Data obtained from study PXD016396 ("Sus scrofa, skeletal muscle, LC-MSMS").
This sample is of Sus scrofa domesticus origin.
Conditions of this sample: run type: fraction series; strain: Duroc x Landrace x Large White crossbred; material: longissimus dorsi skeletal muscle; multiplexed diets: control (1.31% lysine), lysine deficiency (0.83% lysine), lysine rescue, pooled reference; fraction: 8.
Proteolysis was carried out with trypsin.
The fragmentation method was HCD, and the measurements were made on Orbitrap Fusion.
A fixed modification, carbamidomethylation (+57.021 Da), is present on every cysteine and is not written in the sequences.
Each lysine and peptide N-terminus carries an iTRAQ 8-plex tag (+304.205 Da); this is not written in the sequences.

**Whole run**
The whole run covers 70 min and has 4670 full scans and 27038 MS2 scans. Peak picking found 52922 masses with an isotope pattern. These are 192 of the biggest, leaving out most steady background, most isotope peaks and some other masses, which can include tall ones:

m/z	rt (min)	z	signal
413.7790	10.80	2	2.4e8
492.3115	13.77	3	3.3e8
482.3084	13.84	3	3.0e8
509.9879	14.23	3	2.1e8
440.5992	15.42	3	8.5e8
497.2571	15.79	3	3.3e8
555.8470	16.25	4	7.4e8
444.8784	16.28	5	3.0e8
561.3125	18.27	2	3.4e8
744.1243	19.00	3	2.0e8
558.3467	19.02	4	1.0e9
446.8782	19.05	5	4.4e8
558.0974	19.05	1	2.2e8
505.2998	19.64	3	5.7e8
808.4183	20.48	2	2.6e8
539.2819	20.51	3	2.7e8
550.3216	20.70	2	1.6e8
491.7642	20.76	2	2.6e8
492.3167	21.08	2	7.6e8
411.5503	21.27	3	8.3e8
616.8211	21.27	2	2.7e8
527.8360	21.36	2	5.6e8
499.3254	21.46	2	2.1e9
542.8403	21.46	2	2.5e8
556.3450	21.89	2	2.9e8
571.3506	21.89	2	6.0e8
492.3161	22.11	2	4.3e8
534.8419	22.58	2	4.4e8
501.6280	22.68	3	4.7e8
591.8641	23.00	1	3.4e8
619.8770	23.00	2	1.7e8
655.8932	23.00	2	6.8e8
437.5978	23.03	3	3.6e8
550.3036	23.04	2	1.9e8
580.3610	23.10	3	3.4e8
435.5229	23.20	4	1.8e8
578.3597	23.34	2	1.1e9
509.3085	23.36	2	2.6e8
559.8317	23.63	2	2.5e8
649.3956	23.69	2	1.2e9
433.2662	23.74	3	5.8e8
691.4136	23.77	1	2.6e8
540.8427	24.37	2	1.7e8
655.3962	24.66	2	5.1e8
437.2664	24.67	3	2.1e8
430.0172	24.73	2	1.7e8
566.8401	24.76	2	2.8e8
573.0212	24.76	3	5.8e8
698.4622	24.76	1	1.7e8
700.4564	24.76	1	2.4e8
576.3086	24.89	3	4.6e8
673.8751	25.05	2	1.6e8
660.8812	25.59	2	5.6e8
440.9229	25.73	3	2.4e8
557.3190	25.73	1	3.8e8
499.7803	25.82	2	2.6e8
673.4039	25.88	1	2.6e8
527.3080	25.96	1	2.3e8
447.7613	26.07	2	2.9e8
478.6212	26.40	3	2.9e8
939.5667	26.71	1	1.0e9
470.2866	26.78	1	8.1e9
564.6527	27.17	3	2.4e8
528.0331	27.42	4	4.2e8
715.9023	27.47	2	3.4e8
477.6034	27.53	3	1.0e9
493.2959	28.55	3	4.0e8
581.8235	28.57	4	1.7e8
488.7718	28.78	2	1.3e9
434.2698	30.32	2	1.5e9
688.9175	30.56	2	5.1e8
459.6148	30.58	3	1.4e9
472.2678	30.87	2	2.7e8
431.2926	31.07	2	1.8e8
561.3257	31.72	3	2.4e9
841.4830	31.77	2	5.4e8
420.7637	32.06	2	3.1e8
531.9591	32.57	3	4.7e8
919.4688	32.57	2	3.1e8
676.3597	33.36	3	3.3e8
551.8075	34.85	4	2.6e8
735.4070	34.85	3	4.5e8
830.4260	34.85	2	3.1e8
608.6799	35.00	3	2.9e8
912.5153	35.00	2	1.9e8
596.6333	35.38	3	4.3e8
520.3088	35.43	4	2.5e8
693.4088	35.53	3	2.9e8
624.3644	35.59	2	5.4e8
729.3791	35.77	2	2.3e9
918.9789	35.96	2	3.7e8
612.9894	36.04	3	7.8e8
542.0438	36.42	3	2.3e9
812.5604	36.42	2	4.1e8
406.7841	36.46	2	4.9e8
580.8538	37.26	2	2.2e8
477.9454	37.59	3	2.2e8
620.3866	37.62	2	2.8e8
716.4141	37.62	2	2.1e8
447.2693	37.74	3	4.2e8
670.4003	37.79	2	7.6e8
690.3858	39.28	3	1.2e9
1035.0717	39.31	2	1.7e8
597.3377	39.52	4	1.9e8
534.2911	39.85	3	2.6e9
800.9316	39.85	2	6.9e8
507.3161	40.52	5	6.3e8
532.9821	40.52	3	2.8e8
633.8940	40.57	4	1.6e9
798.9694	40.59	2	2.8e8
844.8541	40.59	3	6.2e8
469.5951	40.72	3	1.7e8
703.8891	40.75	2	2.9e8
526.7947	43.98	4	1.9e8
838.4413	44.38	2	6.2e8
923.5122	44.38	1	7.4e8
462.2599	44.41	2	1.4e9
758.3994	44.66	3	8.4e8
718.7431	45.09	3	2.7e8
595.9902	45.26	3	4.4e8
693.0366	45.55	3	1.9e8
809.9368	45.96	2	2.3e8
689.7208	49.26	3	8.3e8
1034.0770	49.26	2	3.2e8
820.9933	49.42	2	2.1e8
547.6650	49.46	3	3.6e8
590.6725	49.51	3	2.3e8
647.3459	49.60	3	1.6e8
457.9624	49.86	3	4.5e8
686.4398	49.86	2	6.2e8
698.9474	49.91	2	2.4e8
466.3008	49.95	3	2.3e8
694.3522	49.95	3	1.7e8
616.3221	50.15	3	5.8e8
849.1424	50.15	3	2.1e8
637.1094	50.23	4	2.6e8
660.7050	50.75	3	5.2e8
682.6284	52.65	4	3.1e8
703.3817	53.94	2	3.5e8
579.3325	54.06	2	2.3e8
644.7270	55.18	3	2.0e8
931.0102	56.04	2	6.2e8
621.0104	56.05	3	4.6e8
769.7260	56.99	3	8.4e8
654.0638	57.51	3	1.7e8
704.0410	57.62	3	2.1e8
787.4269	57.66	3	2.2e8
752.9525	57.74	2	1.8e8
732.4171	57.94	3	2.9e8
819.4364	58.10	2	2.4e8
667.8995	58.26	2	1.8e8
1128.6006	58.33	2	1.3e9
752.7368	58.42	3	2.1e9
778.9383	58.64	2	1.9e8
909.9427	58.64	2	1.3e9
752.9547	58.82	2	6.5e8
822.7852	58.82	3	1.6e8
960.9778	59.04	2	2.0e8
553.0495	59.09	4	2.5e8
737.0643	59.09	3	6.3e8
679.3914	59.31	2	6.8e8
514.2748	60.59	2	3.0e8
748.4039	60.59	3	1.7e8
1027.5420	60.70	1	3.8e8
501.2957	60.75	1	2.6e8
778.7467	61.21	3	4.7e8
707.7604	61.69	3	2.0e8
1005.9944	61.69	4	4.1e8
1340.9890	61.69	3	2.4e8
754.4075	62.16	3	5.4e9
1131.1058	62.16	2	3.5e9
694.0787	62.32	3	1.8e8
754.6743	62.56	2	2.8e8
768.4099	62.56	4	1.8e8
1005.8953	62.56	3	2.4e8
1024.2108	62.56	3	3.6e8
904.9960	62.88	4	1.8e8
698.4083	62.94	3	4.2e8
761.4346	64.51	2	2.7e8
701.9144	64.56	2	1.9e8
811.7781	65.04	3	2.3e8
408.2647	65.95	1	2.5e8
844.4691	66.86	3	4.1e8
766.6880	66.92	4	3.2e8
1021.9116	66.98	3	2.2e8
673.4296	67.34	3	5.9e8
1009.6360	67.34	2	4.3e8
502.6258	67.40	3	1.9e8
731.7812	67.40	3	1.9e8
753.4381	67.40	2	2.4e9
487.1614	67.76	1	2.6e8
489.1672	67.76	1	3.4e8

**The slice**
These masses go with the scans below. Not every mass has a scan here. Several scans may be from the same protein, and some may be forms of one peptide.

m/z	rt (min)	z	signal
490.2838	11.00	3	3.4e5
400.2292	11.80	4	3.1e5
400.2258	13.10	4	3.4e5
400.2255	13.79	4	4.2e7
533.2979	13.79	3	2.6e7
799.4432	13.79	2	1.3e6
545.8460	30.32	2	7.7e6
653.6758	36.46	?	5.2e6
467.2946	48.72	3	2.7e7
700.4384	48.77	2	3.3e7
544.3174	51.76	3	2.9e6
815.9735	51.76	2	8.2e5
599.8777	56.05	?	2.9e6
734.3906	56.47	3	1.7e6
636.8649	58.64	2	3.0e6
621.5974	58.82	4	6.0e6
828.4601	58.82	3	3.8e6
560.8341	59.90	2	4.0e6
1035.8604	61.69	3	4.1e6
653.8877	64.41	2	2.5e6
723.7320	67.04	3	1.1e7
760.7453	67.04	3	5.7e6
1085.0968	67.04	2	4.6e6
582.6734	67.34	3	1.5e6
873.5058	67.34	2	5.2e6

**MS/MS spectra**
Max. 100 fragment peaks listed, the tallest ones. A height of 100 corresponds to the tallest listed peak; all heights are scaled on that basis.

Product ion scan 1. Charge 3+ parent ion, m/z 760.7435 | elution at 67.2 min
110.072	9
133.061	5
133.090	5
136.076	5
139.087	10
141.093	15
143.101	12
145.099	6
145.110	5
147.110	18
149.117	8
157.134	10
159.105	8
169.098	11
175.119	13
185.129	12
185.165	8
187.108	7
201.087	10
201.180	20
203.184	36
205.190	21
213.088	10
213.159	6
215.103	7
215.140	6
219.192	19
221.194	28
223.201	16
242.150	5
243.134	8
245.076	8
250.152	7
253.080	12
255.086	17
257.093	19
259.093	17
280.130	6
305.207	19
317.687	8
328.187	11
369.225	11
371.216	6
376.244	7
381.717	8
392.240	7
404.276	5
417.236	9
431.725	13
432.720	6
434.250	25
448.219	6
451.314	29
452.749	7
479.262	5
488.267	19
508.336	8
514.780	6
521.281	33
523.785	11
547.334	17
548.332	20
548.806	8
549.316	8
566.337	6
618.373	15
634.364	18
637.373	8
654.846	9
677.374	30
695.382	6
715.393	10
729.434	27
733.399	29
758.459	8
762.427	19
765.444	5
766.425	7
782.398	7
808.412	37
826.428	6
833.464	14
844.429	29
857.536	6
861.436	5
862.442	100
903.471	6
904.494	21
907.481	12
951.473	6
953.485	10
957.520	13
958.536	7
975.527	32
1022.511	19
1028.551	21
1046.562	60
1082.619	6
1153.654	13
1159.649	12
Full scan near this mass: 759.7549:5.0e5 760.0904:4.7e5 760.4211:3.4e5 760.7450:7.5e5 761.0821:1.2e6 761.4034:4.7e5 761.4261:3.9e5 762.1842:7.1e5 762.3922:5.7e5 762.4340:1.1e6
Candidate: unidentified

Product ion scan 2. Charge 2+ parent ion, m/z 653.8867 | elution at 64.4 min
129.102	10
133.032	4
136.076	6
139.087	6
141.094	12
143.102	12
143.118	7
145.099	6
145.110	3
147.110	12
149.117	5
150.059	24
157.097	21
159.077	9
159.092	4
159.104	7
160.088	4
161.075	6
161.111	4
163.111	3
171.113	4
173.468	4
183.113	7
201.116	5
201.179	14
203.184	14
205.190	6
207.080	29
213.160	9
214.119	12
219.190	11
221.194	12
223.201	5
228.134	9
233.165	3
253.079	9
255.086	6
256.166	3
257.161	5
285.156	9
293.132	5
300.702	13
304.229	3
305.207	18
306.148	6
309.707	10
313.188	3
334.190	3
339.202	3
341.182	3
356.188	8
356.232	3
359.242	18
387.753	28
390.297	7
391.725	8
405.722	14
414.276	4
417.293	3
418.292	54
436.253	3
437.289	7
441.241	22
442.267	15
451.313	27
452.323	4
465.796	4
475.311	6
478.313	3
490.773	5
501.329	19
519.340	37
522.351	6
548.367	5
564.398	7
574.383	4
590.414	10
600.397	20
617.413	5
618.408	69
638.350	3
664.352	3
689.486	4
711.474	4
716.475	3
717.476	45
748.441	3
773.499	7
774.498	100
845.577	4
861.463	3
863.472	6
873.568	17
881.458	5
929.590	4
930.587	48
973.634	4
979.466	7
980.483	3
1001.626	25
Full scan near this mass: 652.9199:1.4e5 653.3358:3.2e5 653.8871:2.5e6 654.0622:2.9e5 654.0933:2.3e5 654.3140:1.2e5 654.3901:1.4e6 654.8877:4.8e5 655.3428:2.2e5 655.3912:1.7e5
Candidate: ITVVGVGAVGM
Assignment confidence: near certain
Source protein: L-lactate dehydrogenase A chain (LDHA, P00339)
Ions assigned: 150.059 = y1, 207.080 = y2, 306.148 = y3, 418.292 = b1, 519.340 = b2, 618.408 = b3, 717.476 = b4, 774.498 = b5, 873.568 = b6, 930.587 = b7, 1001.626 = b8, 501.329 = b2-H2O, 600.397 = b3-H2O, 390.297 = a1, 590.414 = a3, 689.486 = a4, 845.577 = a6, 973.634 = a8, 129.102 = int. VG-CO, 143.118 = int. AV-CO, 157.097 = int. VG, 171.113 = int. AV, 214.119 = int. GVG, 228.134 = int. VGA, 256.166 = int. VVG, 285.156 = int. GVGA, 313.188 = int. VGVG

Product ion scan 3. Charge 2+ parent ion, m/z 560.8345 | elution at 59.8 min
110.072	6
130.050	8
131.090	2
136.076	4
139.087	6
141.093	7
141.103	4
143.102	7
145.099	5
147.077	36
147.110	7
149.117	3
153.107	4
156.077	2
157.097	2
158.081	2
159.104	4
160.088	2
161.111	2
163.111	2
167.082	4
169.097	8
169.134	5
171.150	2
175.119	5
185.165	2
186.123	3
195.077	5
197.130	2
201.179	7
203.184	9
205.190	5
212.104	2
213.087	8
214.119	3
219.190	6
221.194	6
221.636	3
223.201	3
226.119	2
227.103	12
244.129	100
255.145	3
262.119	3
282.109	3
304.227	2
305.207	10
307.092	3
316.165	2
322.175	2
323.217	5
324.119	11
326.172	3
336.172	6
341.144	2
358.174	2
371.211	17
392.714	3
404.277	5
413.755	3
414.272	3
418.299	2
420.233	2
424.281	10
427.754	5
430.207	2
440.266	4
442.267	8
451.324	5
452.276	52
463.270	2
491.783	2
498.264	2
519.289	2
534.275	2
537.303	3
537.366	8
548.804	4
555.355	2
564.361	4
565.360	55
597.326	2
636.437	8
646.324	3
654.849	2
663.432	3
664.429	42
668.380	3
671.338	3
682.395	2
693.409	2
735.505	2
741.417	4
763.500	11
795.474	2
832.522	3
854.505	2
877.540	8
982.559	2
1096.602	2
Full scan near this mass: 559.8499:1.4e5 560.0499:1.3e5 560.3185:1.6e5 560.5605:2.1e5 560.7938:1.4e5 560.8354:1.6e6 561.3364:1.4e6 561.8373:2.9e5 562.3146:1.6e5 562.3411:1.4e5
Candidate: FLVVNPQ
Assignment confidence: very likely
Source protein: phosphorylase kinase (A0A8D1K2P5)
Ions assigned: 147.077 = y1, 244.129 = y2, 358.174 = y3, 452.276 = b1, 565.360 = b2, 664.429 = b3, 763.500 = b4, 877.540 = b5, 130.050 = y1-NH3, 226.119 = y2-H2O, 227.103 = y2-NH3, 341.144 = y3-NH3, 424.281 = a1, 537.366 = a2, 636.437 = a3, 735.505 = a4, 186.123 = int. VN-CO, 212.104 = int. NP, 214.119 = int. VN

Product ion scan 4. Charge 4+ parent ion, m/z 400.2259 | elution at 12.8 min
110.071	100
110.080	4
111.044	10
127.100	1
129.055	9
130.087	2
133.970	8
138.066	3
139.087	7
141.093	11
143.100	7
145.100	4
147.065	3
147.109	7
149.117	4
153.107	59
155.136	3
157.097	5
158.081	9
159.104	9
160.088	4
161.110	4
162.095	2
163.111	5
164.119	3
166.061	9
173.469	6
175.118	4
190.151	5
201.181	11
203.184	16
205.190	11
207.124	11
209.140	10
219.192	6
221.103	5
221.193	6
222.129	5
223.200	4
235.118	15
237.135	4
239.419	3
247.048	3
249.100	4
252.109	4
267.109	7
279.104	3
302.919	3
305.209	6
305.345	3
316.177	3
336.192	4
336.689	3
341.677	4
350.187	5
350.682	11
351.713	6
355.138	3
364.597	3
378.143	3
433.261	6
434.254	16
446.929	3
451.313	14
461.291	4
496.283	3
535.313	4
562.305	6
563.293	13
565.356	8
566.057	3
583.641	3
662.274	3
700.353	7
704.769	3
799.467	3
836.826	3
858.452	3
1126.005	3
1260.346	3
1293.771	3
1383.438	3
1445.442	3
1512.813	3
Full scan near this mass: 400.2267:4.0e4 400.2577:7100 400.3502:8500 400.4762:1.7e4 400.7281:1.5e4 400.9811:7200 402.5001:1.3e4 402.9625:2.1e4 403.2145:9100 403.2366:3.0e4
Candidate: EEHVPHNK
Assignment confidence: near certain
Source protein: L-lactate dehydrogenase A chain (LDHA, P00339)
Ions assigned: 451.313 = y1, 565.356 = y2, 351.713 = y3²⁺, 799.467 = y4, 434.254 = b1, 563.293 = b2, 700.353 = b3, 350.682 = b3²⁺, 341.677 = b3-H2O²⁺, 110.071 = immonium H, 305.209 = tag ion

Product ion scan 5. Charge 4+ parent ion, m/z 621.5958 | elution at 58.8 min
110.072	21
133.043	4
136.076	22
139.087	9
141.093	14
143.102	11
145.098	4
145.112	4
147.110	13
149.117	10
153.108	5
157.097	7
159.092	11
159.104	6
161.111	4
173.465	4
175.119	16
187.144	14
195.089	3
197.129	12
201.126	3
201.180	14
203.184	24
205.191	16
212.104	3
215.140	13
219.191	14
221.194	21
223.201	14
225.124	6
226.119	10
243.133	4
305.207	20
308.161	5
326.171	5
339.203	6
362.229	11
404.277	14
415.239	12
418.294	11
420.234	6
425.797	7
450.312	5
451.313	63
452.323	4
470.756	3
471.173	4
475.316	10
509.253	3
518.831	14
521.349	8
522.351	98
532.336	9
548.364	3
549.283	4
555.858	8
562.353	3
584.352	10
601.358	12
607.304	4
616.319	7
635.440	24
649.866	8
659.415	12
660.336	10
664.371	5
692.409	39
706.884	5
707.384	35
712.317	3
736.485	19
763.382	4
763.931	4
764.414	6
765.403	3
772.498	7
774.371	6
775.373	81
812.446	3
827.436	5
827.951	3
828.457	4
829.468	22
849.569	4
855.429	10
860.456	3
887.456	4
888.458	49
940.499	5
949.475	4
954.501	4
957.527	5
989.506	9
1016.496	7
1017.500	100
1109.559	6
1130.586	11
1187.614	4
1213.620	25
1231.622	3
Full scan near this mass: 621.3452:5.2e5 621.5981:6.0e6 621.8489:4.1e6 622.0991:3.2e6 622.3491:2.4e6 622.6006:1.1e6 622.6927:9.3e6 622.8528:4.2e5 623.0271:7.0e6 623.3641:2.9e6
Candidate: LKGEMMDLQHGSLFLR
Assignment confidence: near certain
Source protein: L-lactate dehydrogenase A chain (LDHA, P00339)
Ions assigned: 175.119 = y1, 548.364 = y4, 692.409 = y6, 829.468 = y7, 415.239 = y7²⁺, 957.527 = y8, 418.294 = b1, 425.797 = b2²⁺, 518.831 = b4²⁺, 584.352 = b5²⁺, 649.866 = b6²⁺, 707.384 = b7²⁺, 763.931 = b8²⁺, 827.951 = b9²⁺, 812.446 = y7-NH3, 940.499 = y8-NH3, 470.756 = y8-NH3²⁺, 828.457 = parent³⁺, 110.072 = immonium H

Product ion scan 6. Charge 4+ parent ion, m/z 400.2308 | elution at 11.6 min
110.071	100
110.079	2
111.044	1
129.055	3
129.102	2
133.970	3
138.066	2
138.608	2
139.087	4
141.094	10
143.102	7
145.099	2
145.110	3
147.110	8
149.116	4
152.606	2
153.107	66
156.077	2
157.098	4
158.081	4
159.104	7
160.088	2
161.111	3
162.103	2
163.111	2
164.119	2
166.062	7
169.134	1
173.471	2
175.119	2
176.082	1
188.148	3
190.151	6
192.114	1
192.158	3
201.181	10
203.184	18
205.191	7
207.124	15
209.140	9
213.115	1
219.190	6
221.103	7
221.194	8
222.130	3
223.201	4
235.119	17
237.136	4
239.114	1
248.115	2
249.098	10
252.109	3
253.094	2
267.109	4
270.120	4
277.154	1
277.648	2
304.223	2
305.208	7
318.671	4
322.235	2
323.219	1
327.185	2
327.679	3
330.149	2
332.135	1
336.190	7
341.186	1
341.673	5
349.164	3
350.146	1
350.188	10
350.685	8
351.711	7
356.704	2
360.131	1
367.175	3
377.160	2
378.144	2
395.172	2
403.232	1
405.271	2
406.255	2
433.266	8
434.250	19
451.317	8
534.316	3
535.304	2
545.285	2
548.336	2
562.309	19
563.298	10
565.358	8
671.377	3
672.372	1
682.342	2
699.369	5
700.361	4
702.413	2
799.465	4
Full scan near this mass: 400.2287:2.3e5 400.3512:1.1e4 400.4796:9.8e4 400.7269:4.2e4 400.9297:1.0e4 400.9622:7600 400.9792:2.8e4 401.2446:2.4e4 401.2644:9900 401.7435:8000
The same precursor as scan 4. Recurring here: that scan's b1, b2, b3, b3²⁺, y1, y2, y3²⁺ and y4.
Candidate: EEHVPHNK
Assignment confidence: very likely
Source protein: L-lactate dehydrogenase A chain (LDHA, P00339)
Ions assigned: 451.317 = y1, 565.358 = y2, 702.413 = y3, 351.711 = y3²⁺, 799.465 = y4, 434.250 = b1, 563.298 = b2, 700.361 = b3, 350.685 = b3²⁺, 548.336 = y2-NH3, 545.285 = b2-H2O, 682.342 = b3-H2O, 341.673 = b3-H2O²⁺, 406.255 = a1, 535.304 = a2, 672.372 = a3, 110.071 = immonium H

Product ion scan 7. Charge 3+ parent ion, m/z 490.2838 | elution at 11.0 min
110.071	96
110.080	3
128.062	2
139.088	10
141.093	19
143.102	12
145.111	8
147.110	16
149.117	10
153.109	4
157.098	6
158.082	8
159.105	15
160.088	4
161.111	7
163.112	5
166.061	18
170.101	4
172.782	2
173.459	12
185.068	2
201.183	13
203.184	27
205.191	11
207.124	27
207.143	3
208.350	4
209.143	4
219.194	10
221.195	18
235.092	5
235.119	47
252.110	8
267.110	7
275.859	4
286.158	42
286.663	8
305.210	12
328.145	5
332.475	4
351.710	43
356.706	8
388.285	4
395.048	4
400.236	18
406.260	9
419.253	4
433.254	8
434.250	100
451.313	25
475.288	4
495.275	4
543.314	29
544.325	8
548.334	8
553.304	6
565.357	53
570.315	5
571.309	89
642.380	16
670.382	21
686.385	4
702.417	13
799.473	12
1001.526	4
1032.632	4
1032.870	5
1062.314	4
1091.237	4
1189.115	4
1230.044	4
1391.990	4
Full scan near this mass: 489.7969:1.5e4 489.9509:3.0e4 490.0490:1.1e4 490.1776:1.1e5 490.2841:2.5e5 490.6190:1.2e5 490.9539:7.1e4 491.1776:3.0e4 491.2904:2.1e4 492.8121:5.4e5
Compared with scan 4, this peptide measures about 129.04 Da lighter. Recurring here: that scan's b1, y1, y2, y3²⁺ and y4. Moved by the same mass, divided by the ion's charge: that scan's b3 to 571.309 (b2 here), b3²⁺ to 286.158 (b2²⁺ here).
Candidate: EHVPHNK
Assignment confidence: near certain
Source protein: L-lactate dehydrogenase A chain (LDHA, P00339)
Ions assigned: 451.313 = y1, 565.357 = y2, 702.417 = y3, 351.710 = y3²⁺, 799.473 = y4, 400.236 = y4²⁺, 434.250 = b1, 571.309 = b2, 286.158 = b2²⁺, 670.382 = b3, 548.334 = y2-NH3, 553.304 = b2-H2O, 406.260 = a1, 543.314 = a2, 642.380 = a3, 207.124 = int. PH-CO, 235.119 = int. PH, 110.071 = immonium H, 305.210 = tag ion

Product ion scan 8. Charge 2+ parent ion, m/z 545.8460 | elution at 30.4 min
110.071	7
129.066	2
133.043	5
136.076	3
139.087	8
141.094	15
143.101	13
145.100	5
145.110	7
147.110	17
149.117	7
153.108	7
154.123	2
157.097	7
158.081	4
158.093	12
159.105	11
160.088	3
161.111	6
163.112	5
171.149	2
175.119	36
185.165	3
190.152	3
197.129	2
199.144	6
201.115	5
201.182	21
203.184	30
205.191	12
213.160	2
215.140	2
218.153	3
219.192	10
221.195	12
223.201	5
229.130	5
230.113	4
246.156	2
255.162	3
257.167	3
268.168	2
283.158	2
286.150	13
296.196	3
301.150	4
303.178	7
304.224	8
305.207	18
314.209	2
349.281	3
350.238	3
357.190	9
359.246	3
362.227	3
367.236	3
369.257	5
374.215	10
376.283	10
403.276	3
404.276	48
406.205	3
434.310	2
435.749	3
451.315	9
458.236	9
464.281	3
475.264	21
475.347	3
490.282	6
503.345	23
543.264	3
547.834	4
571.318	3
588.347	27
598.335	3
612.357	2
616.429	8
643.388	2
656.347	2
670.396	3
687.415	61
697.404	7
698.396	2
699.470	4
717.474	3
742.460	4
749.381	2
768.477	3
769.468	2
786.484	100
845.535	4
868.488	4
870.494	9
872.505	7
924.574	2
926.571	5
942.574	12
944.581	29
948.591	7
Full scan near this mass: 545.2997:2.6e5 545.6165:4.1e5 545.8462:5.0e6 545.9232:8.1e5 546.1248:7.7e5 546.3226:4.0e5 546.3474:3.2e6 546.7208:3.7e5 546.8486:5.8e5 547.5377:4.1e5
Candidate: VVITAGAR
Assignment confidence: near certain
Source protein: L-lactate dehydrogenase A chain (LDHA, P00339)
Ions assigned: 175.119 = y1, 246.156 = y2, 303.178 = y3, 374.215 = y4, 475.264 = y5, 588.347 = y6, 687.415 = y7, 404.276 = b1, 503.345 = b2, 616.429 = b3, 717.474 = b4, 845.535 = b6, 158.093 = y1-NH3, 229.130 = y2-NH3, 286.150 = y3-NH3, 357.190 = y4-NH3, 458.236 = y5-NH3, 571.318 = y6-NH3, 670.396 = y7-NH3, 699.470 = b4-H2O, 376.283 = a1, 230.113 = int. TAG, 296.196 = int. VIT-H2O, 301.150 = int. TAGA, 314.209 = int. VIT

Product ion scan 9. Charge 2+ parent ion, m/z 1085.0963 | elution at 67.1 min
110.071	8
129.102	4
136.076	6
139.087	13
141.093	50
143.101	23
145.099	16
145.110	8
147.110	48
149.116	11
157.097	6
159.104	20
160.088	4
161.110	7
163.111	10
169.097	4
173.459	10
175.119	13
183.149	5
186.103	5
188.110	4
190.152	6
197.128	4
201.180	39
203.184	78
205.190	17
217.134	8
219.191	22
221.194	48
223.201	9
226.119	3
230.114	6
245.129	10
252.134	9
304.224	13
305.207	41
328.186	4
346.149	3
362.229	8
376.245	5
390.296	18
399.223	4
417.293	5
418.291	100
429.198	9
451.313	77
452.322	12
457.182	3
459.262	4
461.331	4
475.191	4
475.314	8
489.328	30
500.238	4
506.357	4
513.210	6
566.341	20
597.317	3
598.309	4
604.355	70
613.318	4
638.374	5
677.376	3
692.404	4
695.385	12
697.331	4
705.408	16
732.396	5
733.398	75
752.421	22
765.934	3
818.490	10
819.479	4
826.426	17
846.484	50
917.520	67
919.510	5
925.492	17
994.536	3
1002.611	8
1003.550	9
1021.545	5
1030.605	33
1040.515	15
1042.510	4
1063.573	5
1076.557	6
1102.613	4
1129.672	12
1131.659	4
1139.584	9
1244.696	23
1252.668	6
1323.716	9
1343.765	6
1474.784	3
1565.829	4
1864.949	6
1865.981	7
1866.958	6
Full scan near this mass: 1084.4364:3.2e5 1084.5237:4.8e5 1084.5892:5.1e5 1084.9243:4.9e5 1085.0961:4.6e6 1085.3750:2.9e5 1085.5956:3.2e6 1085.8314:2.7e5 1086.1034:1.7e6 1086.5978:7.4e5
Candidate: LADEIALVDVMEDK
Assignment confidence: near certain
Source protein: L-lactate dehydrogenase A chain (LDHA, P00339)
Ions assigned: 451.313 = y1, 566.341 = y2, 695.385 = y3, 826.426 = y4, 925.492 = y5, 1040.515 = y6, 1139.584 = y7, 1252.668 = y8, 1323.716 = y9, 1565.829 = y11, 418.291 = b1, 489.328 = b2, 604.355 = b3, 733.398 = b4, 846.484 = b5, 917.520 = b6, 1030.605 = b7, 1129.672 = b8, 1244.696 = b9, 1343.765 = b10, 677.376 = y3-H2O, 390.296 = a1, 461.331 = a2, 705.408 = a4, 818.490 = a5, 1002.611 = a7, 328.186 = int. LVD, 399.223 = int. ALVD, 429.198 = int. ADEI

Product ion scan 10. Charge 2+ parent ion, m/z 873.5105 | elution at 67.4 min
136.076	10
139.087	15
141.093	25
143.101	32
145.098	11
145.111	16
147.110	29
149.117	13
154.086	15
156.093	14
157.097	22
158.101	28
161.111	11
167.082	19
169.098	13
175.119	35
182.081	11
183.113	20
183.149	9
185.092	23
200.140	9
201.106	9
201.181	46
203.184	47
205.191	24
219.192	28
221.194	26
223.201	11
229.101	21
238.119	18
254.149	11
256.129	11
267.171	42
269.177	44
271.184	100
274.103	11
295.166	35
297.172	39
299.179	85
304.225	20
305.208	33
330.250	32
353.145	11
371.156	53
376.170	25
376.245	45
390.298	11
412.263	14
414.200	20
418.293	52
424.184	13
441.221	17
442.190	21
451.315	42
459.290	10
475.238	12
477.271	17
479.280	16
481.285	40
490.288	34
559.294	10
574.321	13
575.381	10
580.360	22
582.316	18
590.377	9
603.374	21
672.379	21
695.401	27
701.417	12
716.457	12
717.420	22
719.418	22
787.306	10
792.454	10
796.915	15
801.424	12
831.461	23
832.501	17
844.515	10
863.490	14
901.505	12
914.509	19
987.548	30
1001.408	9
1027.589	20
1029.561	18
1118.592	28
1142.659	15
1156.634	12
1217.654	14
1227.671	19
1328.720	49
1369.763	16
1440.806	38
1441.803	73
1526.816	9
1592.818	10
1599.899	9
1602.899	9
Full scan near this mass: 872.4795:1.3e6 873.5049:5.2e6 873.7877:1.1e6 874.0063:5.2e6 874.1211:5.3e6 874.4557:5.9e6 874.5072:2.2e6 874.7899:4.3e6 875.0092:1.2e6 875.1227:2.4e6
Candidate: LTAEILELAGNAAR
Assignment confidence: very likely
Source protein: MacroH2A.1 histone (MACROH2A1, A0A4X1UYY5)
Ions assigned: 175.119 = y1, 559.294 = y6, 672.379 = y7, 801.424 = y8, 914.509 = y9, 1027.589 = y10, 1156.634 = y11, 1227.671 = y12, 1328.720 = y13, 418.293 = b1, 590.377 = b3, 719.418 = b4, 832.501 = b5, 701.417 = b4-H2O, 390.298 = a1

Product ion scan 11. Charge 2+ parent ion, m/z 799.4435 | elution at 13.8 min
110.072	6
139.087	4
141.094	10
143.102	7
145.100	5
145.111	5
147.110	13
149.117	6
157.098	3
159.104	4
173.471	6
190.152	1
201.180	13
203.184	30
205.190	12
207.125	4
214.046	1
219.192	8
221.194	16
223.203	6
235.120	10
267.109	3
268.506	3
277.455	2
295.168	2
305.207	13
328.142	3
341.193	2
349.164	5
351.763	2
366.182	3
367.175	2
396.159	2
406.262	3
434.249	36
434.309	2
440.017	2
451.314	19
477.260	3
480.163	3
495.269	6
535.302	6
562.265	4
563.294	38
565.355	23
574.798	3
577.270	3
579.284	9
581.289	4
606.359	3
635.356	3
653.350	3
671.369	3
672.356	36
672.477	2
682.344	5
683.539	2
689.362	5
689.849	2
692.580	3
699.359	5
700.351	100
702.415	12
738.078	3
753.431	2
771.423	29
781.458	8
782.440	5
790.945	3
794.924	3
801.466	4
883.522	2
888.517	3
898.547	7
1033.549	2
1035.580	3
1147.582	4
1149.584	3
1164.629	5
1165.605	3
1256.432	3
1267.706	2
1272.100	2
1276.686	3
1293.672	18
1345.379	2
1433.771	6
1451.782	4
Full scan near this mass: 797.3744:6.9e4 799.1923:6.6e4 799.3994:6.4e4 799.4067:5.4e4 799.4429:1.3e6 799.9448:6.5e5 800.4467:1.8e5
Same neutral mass as scan 4, in a different charge state. The peaks in common include that scan's b1, b2, b3, y1 and y2.
Candidate: EEHVPHNK
Assignment confidence: very likely
Source protein: L-lactate dehydrogenase A chain (LDHA, P00339)
Ions assigned: 451.314 = y1, 565.355 = y2, 702.415 = y3, 898.547 = y5, 1035.580 = y6, 1164.629 = y7, 434.249 = b1, 563.294 = b2, 700.351 = b3, 1033.549 = b6, 1147.582 = b7, 781.458 = y4-H2O, 782.440 = y4-NH3, 682.344 = b3-H2O, 406.262 = a1, 535.302 = a2, 672.356 = a3, 790.945 = parent-NH3²⁺, 110.072 = immonium H

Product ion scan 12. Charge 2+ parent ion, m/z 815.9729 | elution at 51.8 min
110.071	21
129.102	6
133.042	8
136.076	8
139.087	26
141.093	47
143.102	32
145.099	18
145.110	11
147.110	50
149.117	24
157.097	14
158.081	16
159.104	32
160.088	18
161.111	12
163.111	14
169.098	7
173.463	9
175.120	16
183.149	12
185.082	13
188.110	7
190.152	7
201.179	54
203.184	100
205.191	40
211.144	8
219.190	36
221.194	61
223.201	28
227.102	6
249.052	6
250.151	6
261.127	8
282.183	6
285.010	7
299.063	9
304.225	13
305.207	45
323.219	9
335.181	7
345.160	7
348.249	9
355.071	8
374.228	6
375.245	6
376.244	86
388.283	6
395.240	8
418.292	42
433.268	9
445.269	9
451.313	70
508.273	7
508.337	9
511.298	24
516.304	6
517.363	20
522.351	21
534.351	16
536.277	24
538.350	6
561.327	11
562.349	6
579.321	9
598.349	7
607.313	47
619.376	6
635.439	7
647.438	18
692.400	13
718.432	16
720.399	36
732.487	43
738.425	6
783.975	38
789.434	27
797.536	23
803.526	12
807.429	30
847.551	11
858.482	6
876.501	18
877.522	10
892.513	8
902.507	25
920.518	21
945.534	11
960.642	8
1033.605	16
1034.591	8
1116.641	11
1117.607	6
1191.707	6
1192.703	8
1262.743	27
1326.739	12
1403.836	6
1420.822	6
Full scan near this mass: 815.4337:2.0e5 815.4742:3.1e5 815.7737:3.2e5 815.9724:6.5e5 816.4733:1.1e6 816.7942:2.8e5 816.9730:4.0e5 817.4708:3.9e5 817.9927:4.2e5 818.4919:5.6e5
Candidate: ACAISILM(ox)K
Assignment confidence: near certain
Source protein: L-lactate dehydrogenase A chain (LDHA, P00339)
Ions assigned: 451.313 = y1, 598.349 = y2, 376.244 = b1, 536.277 = b2, 607.313 = b3, 720.399 = b4, 807.429 = b5, 920.518 = b6, 1033.605 = b7, 534.351 = y2-CH4SO, 647.438 = y3-CH4SO, 847.551 = y5-CH4SO, 1191.707 = y8-CH4SO, 902.507 = b6-H2O, 348.249 = a1, 579.321 = a3, 692.400 = a4, 892.513 = a6, 783.975 = parent-CH4SO²⁺, 345.160 = int. CAI, 133.042 = immonium C(cam), 1192.703 = y8-CH4SO iso1

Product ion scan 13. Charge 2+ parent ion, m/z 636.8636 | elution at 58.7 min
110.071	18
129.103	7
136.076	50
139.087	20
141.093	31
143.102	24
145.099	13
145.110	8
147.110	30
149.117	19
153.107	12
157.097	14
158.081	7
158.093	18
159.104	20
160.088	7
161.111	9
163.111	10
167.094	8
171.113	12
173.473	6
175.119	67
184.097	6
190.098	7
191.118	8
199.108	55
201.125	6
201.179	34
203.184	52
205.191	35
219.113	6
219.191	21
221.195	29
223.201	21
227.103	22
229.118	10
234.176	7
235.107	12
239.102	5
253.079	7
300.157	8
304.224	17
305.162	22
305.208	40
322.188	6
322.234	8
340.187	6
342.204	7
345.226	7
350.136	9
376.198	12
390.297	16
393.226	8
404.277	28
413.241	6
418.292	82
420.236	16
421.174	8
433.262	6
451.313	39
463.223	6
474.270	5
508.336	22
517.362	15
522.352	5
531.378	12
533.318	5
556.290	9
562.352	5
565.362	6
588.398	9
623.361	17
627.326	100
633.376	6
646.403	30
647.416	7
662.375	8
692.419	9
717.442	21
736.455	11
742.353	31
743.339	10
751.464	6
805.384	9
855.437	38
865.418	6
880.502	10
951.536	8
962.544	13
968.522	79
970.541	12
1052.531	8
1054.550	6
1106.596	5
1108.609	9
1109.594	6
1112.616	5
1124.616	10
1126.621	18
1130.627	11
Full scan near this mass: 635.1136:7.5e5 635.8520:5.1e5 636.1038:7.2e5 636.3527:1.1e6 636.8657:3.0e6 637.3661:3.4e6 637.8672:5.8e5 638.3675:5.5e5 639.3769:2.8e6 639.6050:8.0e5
Candidate: LIDAYAFR
Assignment confidence: near certain
Source protein: phosphorylase kinase (A0A8D1K2P5)
Ions assigned: 175.119 = y1, 322.188 = y2, 393.226 = y3, 556.290 = y4, 627.326 = y5, 742.353 = y6, 855.437 = y7, 418.292 = b1, 531.378 = b2, 646.403 = b3, 717.442 = b4, 880.502 = b5, 951.536 = b6, 158.093 = y1-NH3, 305.162 = y2-NH3, 376.198 = y3-NH3, 390.297 = a1, 300.157 = int. IDA, 350.136 = int. DAY, 421.174 = int. DAYA, 463.223 = int. IDAY, 136.076 = immonium Y

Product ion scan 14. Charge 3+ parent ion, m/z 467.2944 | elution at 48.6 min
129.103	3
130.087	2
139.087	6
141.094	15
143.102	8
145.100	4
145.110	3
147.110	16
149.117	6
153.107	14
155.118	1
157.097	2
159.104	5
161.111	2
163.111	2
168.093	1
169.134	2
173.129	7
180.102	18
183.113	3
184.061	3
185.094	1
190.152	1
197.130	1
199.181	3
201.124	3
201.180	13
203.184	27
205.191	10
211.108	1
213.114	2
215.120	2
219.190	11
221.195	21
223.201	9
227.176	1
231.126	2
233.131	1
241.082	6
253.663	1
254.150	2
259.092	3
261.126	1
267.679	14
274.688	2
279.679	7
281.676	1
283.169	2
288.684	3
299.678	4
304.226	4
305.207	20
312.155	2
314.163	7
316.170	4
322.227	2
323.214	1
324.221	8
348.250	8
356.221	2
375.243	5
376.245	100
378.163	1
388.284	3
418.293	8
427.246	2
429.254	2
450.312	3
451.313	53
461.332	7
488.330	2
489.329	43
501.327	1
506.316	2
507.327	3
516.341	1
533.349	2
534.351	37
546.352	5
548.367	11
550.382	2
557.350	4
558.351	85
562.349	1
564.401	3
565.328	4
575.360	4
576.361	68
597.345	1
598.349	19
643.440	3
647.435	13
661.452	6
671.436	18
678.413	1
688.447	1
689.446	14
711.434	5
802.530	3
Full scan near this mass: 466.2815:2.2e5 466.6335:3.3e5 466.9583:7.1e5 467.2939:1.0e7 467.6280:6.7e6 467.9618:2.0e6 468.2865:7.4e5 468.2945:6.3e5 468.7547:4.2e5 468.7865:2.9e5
Against scan 12, this peptide measures about 231.07 Da lighter. Shared peaks include that scan's b1, y1 and y2. Shifted by that mass: scan 12's b4 to 489.329 (b2 here), b5 to 576.361 (b3 here), b6 to 689.446 (b4 here), b7 to 802.530 (b5 here).
Candidate: AISILM(ox)K
Assignment confidence: near certain
Source protein: L-lactate dehydrogenase A chain (LDHA, P00339)
Ions assigned: 451.313 = y1, 598.349 = y2, 299.678 = y2²⁺, 711.434 = y3, 356.221 = y3²⁺, 376.245 = b1, 489.329 = b2, 576.361 = b3, 689.446 = b4, 802.530 = b5, 534.351 = y2-CH4SO, 267.679 = y2-CH4SO²⁺, 647.435 = y3-CH4SO, 324.221 = y3-CH4SO²⁺, 558.351 = b3-H2O, 671.436 = b4-H2O, 348.250 = a1, 461.332 = a2, 548.367 = a3, 661.452 = a4, 173.129 = int. IS-CO, 183.113 = int. IS-H2O, 201.124 = int. IS, 233.131 = int. LM(ox)-CO, 261.126 = int. LM(ox)

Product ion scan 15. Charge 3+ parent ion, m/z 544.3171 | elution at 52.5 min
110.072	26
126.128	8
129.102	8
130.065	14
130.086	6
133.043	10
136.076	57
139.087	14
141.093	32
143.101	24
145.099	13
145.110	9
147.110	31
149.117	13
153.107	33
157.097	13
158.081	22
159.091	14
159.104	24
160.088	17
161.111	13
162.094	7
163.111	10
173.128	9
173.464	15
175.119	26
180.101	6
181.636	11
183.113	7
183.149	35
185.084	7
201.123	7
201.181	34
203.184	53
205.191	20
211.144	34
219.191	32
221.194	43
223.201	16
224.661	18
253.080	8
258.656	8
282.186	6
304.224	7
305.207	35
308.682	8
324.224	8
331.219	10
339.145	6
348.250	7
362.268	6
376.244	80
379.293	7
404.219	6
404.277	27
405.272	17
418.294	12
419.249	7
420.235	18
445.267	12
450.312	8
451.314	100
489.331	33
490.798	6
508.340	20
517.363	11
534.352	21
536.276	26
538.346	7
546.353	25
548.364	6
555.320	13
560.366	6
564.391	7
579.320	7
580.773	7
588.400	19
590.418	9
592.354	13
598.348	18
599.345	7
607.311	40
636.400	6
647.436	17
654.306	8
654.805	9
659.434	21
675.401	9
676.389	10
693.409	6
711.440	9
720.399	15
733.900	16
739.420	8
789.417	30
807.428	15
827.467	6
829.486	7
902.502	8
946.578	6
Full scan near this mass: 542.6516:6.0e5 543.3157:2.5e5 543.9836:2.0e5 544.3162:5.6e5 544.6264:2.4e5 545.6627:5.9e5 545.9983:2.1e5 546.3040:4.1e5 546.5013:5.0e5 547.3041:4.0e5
Same neutral mass as scan 12, at another charge. Shared peaks include that scan's b1, b2, b3, b4, b5, y1 and y2.
Candidate: ACAISILM(ox)K
Assignment confidence: near certain
Source protein: L-lactate dehydrogenase A chain (LDHA, P00339)
Ions assigned: 451.314 = y1, 598.348 = y2, 711.440 = y3, 376.244 = b1, 536.276 = b2, 607.311 = b3, 720.399 = b4, 807.428 = b5, 534.352 = y2-CH4SO, 647.436 = y3-CH4SO, 789.417 = b5-H2O, 902.502 = b6-H2O, 348.250 = a1, 579.320 = a3, 133.043 = immonium C(cam), 305.207 = tag ion

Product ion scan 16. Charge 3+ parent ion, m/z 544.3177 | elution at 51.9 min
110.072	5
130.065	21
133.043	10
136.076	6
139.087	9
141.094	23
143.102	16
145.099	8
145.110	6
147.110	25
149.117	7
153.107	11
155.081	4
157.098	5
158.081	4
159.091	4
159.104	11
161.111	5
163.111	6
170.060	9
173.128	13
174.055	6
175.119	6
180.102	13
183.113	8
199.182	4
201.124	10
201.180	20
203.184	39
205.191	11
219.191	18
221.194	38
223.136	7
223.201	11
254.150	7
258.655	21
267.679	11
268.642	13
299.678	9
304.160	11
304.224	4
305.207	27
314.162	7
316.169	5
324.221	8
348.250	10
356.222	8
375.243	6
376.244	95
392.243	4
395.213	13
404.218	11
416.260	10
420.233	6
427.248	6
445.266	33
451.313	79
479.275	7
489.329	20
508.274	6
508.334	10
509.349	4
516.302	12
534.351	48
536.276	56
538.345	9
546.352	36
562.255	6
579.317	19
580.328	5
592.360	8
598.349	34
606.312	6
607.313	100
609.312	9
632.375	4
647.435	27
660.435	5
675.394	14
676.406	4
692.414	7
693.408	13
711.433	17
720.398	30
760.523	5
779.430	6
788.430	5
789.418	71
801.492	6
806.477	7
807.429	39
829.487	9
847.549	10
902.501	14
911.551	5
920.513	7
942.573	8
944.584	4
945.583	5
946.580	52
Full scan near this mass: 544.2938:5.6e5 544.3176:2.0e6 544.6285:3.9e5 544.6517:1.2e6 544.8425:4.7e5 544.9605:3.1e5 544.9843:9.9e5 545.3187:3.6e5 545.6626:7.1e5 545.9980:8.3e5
The same neutral mass as scan 12, in a different charge state and at about the same time. The peaks in common include scan 12's b1, b2, b3, b4, b5, b6, y1 and y2.
Candidate: ACAISILM(ox)K
Assignment confidence: near certain
Source protein: L-lactate dehydrogenase A chain (LDHA, P00339)
Ions assigned: 451.313 = y1, 598.349 = y2, 299.678 = y2²⁺, 711.433 = y3, 356.222 = y3²⁺, 911.551 = y5, 376.244 = b1, 536.276 = b2, 607.313 = b3, 720.398 = b4, 807.429 = b5, 920.513 = b6, 534.351 = y2-CH4SO, 267.679 = y2-CH4SO²⁺, 647.435 = y3-CH4SO, 324.221 = y3-CH4SO²⁺, 760.523 = y4-CH4SO, 847.549 = y5-CH4SO, 789.418 = b5-H2O, 902.501 = b6-H2O, 348.250 = a1, 579.317 = a3, 779.430 = a5, 133.043 = immonium C(cam)

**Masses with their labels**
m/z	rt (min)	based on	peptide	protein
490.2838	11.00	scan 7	EHVPHNK	LDHA
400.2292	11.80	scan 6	EEHVPHNK	LDHA
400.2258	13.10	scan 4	EEHVPHNK	LDHA
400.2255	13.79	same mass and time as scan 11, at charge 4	EEHVPHNK	LDHA
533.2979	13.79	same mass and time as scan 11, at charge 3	EEHVPHNK	LDHA
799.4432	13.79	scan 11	EEHVPHNK	LDHA
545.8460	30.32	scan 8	VVITAGAR	LDHA
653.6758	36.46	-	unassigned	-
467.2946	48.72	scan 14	AISILM(ox)K	LDHA
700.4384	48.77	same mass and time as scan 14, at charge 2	AISILM(ox)K	LDHA
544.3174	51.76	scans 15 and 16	ACAISILM(ox)K	LDHA
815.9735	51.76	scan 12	ACAISILM(ox)K	LDHA
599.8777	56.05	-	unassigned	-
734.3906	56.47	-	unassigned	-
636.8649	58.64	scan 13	LIDAYAFR	phosphorylase kinase (A0A8D1K2P5)
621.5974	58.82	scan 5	LKGEMMDLQHGSLFLR	LDHA
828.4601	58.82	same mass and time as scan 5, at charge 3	LKGEMMDLQHGSLFLR	LDHA
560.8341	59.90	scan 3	FLVVNPQ	phosphorylase kinase (A0A8D1K2P5)
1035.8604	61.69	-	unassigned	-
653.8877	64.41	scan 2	ITVVGVGAVGM	LDHA
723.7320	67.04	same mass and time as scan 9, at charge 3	LADEIALVDVMEDK	LDHA
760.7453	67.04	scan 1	unassigned	-
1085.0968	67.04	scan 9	LADEIALVDVMEDK	LDHA
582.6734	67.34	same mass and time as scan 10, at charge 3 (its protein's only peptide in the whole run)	LTAEILELAGNAAR	MACROH2A1 (rests on one peptide)
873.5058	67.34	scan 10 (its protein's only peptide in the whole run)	LTAEILELAGNAAR	MACROH2A1 (rests on one peptide)

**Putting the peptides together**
- Scans 2, 4, 5, 6, 7, 8, 9, 11, 12, 14, 15 and 16: 8 peptides of L-lactate dehydrogenase A chain (LDHA, P00339). These scans cover residues 15-42, 44-73 and 92-99 of its 332 residues.
- Scans 3 and 13: 2 peptides of phosphorylase kinase (A0A8D1K2P5). These scans cover residues 268-274 and 346-353 of its 388 residues.